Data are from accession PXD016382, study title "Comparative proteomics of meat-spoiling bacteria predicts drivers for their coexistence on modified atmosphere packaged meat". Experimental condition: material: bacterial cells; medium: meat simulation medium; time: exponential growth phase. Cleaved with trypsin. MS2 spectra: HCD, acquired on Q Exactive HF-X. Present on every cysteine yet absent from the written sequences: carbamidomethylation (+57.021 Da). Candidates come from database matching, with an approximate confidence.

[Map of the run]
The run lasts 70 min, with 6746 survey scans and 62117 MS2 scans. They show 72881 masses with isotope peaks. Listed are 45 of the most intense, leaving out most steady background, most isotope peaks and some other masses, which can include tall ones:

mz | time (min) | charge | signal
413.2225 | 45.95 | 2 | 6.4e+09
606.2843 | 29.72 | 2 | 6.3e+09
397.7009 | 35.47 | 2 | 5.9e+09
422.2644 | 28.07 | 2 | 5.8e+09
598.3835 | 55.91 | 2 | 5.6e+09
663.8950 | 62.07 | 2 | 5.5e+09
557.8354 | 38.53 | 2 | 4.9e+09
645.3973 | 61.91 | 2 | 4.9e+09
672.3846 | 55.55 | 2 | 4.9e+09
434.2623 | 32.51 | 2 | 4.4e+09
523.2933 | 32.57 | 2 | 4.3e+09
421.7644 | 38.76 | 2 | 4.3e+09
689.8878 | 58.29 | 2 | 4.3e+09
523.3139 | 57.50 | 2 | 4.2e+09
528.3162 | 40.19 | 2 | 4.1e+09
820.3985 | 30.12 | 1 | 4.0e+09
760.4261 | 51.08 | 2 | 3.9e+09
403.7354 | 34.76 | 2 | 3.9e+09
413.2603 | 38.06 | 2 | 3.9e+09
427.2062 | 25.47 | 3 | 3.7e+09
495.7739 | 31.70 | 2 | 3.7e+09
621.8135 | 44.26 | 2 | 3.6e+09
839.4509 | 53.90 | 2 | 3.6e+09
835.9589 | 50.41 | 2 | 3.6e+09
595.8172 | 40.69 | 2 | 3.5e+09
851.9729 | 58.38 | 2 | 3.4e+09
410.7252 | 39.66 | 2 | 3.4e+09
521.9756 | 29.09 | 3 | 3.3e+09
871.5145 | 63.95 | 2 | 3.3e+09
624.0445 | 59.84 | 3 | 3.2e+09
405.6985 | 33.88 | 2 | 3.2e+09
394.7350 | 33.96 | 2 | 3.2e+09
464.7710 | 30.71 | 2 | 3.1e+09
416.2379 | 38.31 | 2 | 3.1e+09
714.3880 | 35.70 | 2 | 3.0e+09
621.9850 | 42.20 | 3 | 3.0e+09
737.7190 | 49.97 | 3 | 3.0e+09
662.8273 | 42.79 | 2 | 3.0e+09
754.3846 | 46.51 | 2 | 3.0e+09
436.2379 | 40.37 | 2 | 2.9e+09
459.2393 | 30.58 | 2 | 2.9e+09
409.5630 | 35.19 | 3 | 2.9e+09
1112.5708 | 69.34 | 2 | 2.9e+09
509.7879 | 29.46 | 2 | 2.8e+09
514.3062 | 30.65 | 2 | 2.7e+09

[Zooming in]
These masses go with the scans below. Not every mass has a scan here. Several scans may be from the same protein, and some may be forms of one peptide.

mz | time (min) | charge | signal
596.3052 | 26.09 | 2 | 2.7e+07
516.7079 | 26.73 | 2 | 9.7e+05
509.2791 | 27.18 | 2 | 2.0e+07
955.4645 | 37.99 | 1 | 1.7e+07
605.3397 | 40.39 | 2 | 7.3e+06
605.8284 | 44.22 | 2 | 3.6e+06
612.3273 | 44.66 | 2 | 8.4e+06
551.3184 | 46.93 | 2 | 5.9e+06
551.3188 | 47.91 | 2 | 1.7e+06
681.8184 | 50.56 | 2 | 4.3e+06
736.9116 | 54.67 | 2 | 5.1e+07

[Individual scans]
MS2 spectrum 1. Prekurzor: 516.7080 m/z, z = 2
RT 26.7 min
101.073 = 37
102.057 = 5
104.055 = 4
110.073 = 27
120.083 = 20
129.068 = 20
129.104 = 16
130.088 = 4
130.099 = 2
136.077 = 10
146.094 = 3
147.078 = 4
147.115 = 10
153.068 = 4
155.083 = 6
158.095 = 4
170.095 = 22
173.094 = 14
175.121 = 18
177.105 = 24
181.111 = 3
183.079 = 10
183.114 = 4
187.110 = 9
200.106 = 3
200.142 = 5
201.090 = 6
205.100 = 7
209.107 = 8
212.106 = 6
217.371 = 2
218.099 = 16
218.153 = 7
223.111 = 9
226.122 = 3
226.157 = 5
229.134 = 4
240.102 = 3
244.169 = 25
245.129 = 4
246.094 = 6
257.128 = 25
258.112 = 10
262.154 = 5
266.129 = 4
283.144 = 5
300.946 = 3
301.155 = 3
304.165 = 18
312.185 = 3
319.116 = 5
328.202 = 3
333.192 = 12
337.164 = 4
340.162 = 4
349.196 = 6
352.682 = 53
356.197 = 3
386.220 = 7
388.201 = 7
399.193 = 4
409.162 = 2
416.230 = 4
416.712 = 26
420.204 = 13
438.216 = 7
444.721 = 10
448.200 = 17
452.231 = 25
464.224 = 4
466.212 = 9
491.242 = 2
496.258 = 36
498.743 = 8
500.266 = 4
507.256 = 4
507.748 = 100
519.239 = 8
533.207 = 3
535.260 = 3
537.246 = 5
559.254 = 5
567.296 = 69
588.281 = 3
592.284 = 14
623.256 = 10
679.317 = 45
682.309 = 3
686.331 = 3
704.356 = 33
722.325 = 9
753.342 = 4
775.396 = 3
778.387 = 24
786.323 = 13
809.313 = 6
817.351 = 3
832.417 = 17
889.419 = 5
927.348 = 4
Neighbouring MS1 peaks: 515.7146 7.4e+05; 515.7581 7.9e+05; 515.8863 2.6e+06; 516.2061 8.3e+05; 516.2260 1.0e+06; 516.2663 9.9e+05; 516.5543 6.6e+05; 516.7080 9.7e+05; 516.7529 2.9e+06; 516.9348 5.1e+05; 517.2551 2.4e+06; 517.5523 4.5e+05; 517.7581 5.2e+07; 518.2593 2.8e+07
Best hit: no reliable match

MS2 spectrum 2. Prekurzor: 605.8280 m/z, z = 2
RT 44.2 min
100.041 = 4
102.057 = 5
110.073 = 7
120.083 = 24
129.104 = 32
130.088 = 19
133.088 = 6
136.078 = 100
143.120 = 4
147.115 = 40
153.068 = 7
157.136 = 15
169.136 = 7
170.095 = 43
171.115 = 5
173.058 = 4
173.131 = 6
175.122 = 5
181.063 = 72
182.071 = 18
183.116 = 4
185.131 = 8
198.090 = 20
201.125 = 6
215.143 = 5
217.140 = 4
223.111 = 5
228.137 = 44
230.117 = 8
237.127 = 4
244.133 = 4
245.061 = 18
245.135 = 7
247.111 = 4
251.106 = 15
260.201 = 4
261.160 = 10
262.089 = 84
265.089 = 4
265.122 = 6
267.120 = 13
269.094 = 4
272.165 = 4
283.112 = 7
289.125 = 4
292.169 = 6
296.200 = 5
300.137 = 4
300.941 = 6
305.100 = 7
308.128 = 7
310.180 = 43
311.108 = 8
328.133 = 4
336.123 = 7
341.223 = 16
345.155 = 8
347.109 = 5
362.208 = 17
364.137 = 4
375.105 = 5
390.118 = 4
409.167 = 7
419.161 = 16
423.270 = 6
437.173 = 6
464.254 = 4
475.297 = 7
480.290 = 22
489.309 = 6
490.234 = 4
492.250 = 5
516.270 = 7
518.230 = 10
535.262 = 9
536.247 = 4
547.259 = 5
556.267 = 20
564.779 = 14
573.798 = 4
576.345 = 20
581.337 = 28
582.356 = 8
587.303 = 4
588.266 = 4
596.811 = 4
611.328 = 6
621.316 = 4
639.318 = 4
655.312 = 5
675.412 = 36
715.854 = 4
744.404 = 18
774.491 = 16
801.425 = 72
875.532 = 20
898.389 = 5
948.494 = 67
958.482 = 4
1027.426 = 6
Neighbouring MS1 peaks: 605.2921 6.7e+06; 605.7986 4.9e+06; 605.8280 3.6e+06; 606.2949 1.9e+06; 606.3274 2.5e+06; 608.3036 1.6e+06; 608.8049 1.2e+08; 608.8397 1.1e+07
Best hit: N(+0.98)GYTVVTITNK
Est. probability: 99%
Protein: DUF4767 domain-containing protein (CKN69_05140, A0A7Z8G5T8)
Assigned peaks:
147.115 y1
261.160 y2
362.208 y3
475.297 y4
576.345 y5
675.412 y6
875.532 y8
173.058 b2
336.123 b3
437.173 b4
536.247 b5
129.104 y1-H2O
130.088 y1-NH3
244.133 y2-NH3
419.161 b4-H2O
518.230 b5-H2O
308.128 a3
136.078 immonium Y

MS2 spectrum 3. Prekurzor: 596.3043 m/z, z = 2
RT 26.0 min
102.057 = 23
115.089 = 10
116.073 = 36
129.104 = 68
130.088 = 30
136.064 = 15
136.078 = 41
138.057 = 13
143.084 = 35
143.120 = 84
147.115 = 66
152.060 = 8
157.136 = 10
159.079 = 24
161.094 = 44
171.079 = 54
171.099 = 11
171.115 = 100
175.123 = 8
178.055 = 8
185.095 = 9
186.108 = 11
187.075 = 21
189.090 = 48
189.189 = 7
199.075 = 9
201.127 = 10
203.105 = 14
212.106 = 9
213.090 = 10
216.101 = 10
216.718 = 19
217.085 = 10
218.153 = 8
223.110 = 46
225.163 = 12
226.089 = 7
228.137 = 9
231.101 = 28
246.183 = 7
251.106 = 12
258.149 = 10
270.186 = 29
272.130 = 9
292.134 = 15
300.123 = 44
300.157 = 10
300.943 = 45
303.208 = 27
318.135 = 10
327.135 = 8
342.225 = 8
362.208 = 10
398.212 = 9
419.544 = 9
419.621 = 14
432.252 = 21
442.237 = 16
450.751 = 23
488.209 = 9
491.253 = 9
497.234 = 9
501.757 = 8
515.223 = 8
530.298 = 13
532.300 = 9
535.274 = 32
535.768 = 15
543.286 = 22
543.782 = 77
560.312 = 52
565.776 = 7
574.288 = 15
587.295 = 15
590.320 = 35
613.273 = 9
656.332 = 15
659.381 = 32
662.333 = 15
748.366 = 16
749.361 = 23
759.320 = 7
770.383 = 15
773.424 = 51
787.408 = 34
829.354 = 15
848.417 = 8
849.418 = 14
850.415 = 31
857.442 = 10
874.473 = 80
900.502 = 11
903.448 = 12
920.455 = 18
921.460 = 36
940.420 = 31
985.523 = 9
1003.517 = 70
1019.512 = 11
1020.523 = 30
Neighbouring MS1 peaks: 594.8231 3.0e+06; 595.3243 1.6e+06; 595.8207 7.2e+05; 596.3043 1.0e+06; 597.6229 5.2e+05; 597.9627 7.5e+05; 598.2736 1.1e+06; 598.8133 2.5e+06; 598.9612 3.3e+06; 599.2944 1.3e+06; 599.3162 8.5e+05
Best hit: STETNVQEGVK
Est. probability: 99%
Protein: DUF4767 domain-containing protein (CKN69_05140, A0A7Z8G5T8)
Assigned peaks:
147.115 y1
246.183 y2
303.208 y3
432.252 y4
560.312 y5
659.381 y6
773.424 y7
874.473 y8
1003.517 y9
189.090 b2
318.135 b3
129.104 y1-H2O
130.088 y1-NH3
543.286 y5-NH3
857.442 y8-NH3
985.523 y9-H2O
543.782 y10-H2O++
171.079 b2-H2O
300.123 b3-H2O
515.223 b5-H2O
161.094 a2
587.295 p-H2O++
102.057 immonium E

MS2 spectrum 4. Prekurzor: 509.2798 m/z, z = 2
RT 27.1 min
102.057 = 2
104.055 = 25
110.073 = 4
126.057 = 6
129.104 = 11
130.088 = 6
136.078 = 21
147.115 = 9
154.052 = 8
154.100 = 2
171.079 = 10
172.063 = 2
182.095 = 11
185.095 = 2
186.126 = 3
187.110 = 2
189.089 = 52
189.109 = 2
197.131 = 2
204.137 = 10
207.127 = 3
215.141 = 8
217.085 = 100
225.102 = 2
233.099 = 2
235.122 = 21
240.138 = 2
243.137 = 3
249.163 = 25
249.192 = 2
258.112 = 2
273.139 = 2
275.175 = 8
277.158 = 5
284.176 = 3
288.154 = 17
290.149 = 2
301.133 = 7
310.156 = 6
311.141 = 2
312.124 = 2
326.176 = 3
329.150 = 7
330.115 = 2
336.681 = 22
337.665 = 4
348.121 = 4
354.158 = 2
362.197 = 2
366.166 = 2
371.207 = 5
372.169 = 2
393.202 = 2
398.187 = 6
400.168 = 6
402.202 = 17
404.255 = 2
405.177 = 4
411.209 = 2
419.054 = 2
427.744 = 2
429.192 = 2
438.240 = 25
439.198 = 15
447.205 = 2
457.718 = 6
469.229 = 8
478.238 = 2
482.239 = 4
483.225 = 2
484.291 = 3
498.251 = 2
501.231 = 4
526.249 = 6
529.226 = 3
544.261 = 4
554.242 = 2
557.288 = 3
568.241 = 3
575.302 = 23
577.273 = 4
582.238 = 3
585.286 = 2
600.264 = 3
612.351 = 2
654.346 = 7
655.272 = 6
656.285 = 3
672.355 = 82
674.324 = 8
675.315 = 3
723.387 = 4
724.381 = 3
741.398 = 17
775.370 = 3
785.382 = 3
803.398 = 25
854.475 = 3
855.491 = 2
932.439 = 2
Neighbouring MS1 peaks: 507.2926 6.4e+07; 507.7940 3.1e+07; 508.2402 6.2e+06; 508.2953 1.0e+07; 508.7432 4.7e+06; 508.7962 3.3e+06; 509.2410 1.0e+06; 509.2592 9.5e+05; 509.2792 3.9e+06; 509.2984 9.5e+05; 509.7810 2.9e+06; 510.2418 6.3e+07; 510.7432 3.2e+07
Best hit: YIEQISHK
Est. probability: 90%
Protein: Transcriptional regulator (CKN69_03330, A0A2R7ZR09)
Assigned peaks:
147.115 y1
284.176 y2
371.207 y3
484.291 y4
612.351 y5
741.398 y6
854.475 y7
427.744 y7++
277.158 b2
129.104 y1-H2O
130.088 y1-NH3
723.387 y6-H2O
724.381 y6-NH3
362.197 y6-H2O++
249.163 a2
102.057 immonium E
110.073 immonium H
136.078 immonium Y
Probable co-eluting peptide: SEMPHYAGK (2+), giving y2 204.137, b2 217.085, y3 275.175, y4 438.240, y5 575.302, b5 582.238, y6 672.355, y7 803.398, y8 932.439

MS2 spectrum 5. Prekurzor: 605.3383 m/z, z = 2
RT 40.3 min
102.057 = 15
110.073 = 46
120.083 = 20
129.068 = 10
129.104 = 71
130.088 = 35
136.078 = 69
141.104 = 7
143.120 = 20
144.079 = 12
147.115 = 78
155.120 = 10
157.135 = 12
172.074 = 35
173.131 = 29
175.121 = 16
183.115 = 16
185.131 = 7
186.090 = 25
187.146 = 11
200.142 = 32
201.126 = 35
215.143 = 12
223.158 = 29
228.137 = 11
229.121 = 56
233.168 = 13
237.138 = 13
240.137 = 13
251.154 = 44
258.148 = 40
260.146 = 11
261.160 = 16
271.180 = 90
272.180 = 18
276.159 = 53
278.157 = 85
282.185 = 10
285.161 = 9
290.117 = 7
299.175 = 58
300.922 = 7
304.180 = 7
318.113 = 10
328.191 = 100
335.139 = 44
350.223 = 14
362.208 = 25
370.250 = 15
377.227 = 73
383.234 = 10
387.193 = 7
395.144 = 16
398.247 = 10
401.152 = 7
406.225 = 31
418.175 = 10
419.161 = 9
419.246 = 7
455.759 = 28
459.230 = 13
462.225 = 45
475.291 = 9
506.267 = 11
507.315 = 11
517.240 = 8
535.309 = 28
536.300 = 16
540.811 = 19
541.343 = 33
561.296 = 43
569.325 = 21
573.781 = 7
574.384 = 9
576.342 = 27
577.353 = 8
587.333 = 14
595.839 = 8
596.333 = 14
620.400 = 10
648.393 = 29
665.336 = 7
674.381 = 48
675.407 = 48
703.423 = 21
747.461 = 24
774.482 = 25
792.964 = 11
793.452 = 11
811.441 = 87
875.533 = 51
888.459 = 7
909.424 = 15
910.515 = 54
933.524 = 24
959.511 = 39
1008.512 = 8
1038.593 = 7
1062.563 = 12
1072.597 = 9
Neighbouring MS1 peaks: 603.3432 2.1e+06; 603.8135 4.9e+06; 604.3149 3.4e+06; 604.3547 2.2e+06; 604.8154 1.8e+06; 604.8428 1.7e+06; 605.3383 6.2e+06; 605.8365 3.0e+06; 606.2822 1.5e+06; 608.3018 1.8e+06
Relative to scan 2, this peptide measures about 0.98 Da lighter. Shared peaks include scan 2's y1, y2, y3, y4, y5, y6 and y8. Moved by the same mass: that scan's b2 to 172.074, b3 to 335.139.
Best hit: NGYTVVTITNK
Est. probability: 99%
Protein: DUF4767 domain-containing protein (CKN69_05140, A0A7Z8G5T8)
Assigned peaks:
147.115 y1
261.160 y2
362.208 y3
475.291 y4
576.342 y5
675.407 y6
774.482 y7
875.533 y8
1038.593 y9
172.074 b2
335.139 b3
129.104 y1-H2O
130.088 y1-NH3
318.113 b3-NH3
418.175 b4-H2O
419.161 b4-NH3
144.079 a2
596.333 p-H2O++
136.078 immonium Y

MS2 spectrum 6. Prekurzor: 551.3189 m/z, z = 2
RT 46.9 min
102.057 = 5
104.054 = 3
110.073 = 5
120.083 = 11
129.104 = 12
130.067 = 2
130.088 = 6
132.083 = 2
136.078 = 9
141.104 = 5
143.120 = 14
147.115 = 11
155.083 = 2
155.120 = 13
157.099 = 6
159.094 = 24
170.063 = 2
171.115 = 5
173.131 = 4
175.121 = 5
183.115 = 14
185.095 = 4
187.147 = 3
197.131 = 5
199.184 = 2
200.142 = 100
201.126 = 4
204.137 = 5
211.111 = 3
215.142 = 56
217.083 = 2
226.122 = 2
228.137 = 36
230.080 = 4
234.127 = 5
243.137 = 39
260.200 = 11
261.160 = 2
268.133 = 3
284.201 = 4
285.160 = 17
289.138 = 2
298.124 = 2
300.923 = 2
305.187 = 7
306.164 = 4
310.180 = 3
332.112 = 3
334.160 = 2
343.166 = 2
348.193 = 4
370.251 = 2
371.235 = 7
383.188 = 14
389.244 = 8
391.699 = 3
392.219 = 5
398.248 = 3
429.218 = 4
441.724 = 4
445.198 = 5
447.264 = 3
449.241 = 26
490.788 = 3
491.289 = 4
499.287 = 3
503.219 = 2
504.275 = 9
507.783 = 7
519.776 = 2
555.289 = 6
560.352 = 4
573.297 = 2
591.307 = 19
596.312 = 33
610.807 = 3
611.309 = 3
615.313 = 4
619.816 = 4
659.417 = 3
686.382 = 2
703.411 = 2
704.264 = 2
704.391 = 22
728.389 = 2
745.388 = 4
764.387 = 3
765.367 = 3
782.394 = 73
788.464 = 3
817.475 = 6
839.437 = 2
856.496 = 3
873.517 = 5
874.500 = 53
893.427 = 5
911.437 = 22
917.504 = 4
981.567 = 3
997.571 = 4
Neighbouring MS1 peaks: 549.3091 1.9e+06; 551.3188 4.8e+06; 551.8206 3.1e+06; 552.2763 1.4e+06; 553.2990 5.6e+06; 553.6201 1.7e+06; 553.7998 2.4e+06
Best hit: NIGIISN(+0.98)EIK
Est. probability: 99%
Protein: ABM domain-containing protein (CKN69_03030, A0A2R8A4G2)
Assigned peaks:
147.115 y1
260.200 y2
389.244 y3
504.275 y4
591.307 y5
704.391 y6
817.475 y7
874.500 y8
228.137 b2
285.160 b3
398.248 b4
129.104 y1-H2O
130.088 y1-NH3
371.235 y3-H2O
573.297 y5-H2O
686.382 y6-H2O
856.496 y8-H2O
211.111 b2-NH3
268.133 b3-NH3
200.142 a2
370.251 a4
284.201 int. IGI
332.112 int. SN(+0.98)E
445.198 int. ISN(+0.98)E
102.057 immonium E

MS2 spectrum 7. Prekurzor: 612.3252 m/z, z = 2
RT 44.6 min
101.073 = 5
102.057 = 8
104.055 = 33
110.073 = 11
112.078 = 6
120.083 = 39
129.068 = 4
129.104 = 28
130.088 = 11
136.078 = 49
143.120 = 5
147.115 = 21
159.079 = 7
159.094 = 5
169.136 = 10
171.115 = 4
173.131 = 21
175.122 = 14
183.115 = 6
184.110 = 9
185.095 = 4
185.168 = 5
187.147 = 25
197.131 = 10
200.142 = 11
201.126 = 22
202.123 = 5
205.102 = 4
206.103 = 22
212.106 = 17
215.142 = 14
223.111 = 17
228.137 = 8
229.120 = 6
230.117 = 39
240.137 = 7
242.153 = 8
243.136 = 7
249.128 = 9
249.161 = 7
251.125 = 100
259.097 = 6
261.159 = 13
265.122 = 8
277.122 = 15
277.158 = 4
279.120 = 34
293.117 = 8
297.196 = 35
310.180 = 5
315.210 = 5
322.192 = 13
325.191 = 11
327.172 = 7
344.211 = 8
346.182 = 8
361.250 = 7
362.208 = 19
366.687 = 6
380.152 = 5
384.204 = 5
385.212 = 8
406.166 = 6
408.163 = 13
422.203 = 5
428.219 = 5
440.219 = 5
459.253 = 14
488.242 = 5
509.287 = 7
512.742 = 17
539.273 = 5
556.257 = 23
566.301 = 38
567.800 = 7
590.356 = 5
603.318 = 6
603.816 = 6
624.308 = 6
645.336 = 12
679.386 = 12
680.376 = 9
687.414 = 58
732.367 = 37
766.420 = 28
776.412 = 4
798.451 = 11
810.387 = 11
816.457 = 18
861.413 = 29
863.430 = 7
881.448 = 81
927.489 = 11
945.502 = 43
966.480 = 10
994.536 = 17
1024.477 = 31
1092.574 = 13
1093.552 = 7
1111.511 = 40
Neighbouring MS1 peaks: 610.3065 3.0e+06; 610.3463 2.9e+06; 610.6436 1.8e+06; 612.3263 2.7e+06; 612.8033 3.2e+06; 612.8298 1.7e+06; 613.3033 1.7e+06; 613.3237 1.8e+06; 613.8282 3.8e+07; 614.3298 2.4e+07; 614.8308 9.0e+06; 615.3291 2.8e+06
Best hit: AGTIDSLGFTNK
Est. probability: 99%
Protein: Prepilin-type N-terminal cleavage/methylation domain-containing protein (CKN69_06310, A0A5F0MVR1)
Assigned peaks:
147.115 y1
261.159 y2
362.208 y3
566.301 y5
679.386 y6
766.420 y7
881.448 y8
994.536 y9
129.068 b2
230.117 b3
129.104 y1-H2O
130.088 y1-NH3
863.430 y8-H2O
567.800 y11-H2O++
212.106 b3-H2O
325.191 b4-H2O
440.219 b5-H2O
101.073 a2
202.123 a3
603.318 p-H2O++
603.816 p-NH3++
120.083 immonium F
Probable co-eluting peptide: ISYESWHFR (2+), giving y1 175.122, b2 201.126, y2 322.192, y3 459.253, y4 645.336, y5 732.367, y6 861.413, y7 1024.477, y8 1111.511

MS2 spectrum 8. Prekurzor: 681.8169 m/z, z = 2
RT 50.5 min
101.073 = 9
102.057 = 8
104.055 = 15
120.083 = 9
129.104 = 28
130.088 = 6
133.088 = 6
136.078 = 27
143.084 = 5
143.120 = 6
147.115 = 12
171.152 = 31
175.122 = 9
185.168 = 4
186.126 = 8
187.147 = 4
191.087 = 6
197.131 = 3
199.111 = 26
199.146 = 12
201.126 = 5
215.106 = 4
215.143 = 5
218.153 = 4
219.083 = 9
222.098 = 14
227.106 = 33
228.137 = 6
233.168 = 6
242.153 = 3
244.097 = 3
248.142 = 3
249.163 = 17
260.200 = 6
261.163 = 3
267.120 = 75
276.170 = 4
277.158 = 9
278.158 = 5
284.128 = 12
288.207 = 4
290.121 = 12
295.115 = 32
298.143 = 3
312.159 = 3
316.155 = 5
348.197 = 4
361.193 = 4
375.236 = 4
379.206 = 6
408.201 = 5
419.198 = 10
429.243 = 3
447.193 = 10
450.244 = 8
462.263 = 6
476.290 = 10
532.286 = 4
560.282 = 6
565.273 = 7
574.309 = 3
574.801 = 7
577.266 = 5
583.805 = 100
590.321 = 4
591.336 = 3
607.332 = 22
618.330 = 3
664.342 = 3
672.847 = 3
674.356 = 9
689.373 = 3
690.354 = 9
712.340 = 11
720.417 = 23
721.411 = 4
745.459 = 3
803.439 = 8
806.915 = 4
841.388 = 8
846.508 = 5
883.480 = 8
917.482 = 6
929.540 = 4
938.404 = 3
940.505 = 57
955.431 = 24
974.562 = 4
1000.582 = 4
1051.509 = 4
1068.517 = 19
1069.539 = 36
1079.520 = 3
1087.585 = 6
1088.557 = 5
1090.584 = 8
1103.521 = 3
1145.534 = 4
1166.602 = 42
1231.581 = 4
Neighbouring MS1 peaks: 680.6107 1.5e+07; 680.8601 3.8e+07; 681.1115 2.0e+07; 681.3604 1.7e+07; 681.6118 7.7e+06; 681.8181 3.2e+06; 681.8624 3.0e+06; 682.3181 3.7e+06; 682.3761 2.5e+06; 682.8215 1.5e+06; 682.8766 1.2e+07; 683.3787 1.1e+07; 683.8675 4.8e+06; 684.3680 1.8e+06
Best hit: MYLNEFDATMK
Est. probability: 99%
Protein: Transcriptional regulator (CKN69_03330, A0A2R7ZR09)
Assigned peaks:
147.115 y1
278.158 y2
379.206 y3
450.244 y4
565.273 y5
712.340 y6
841.388 y7
955.431 y8
1068.517 y9
1231.581 y10
295.115 b2
408.201 b3
129.104 y1-H2O
130.088 y1-NH3
361.193 y3-H2O
938.404 y8-NH3
267.120 a2
102.057 immonium E
104.055 immonium M
120.083 immonium F
136.078 immonium Y
Probable co-eluting peptide: YLAVDLASQDIR (2+), giving y1 175.122, b2 277.158, y2 288.207, b3 348.197, y5 618.330, y8 917.482, y10 1087.585

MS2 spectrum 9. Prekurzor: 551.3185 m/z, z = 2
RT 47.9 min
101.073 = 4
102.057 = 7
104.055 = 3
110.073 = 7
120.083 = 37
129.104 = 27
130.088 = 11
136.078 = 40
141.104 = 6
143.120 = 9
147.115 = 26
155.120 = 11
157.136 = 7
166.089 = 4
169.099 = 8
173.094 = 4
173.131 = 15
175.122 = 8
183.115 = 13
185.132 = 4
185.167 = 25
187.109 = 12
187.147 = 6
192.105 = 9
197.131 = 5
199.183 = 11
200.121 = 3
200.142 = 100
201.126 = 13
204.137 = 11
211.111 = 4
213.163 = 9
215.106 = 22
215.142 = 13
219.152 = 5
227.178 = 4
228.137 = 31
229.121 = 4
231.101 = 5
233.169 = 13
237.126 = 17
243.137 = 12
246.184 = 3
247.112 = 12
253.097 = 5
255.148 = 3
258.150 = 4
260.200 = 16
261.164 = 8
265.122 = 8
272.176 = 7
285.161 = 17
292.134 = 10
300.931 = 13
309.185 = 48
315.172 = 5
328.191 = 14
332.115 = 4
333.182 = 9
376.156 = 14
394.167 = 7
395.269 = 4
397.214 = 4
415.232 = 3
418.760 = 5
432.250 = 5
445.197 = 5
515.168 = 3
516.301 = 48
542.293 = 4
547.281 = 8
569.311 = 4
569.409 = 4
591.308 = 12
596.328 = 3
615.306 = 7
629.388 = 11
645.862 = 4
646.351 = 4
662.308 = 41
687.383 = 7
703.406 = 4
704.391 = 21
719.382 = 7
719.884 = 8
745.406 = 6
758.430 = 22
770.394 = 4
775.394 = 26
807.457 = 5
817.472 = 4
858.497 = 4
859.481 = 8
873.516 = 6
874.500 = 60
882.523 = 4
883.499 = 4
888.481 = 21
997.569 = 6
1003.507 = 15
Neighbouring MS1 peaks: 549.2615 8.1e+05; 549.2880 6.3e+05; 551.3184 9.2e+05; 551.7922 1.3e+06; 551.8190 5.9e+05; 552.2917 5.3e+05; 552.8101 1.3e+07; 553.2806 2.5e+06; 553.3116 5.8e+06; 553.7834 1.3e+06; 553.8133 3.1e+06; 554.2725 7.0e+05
Same precursor as scan 6. The peaks in common include that scan's b2, b3, y1, y2, y5, y6, y7 and y8.
Best hit: NIGIISN(+0.98)EIK
Est. probability: 95%
Protein: ABM domain-containing protein (CKN69_03030, A0A2R8A4G2)
Assigned peaks:
147.115 y1
260.200 y2
591.308 y5
704.391 y6
817.472 y7
874.500 y8
228.137 b2
285.161 b3
129.104 y1-H2O
130.088 y1-NH3
211.111 b2-NH3
200.142 a2
332.115 int. SN(+0.98)E
445.197 int. ISN(+0.98)E
102.057 immonium E

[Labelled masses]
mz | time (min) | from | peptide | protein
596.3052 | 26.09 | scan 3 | STETNVQEGVK | DUF4767 domain-containing protein (A0A7Z8G5T8)
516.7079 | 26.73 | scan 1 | unassigned | -
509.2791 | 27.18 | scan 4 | YIEQISHK | Transcriptional regulator (A0A2R7ZR09)
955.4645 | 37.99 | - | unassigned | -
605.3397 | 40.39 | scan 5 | NGYTVVTITNK | DUF4767 domain-containing protein (A0A7Z8G5T8)
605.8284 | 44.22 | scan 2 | N(+0.98)GYTVVTITNK | DUF4767 domain-containing protein (A0A7Z8G5T8)
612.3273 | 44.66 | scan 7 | AGTIDSLGFTNK | Prepilin-type N-terminal cleavage/methylation domain-containing protein (A0A5F0MVR1)
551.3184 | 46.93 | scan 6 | NIGIISN(+0.98)EIK | ABM domain-containing protein (A0A2R8A4G2)
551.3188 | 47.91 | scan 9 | NIGIISN(+0.98)EIK | ABM domain-containing protein (A0A2R8A4G2)
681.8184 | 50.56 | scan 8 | MYLNEFDATMK | Transcriptional regulator (A0A2R7ZR09)
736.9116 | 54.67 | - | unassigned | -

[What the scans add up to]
- Scans 2, 3 and 5: 2 peptides of DUF4767 domain-containing protein (CKN69_05140, A0A7Z8G5T8). These scans cover residues 72-82 and 130-140 of its 307 residues.
- Scans 4 and 8: 2 peptides of Transcriptional regulator (CKN69_03330, A0A2R7ZR09). These scans cover residues 1-11 and 39-46 of its 112 residues.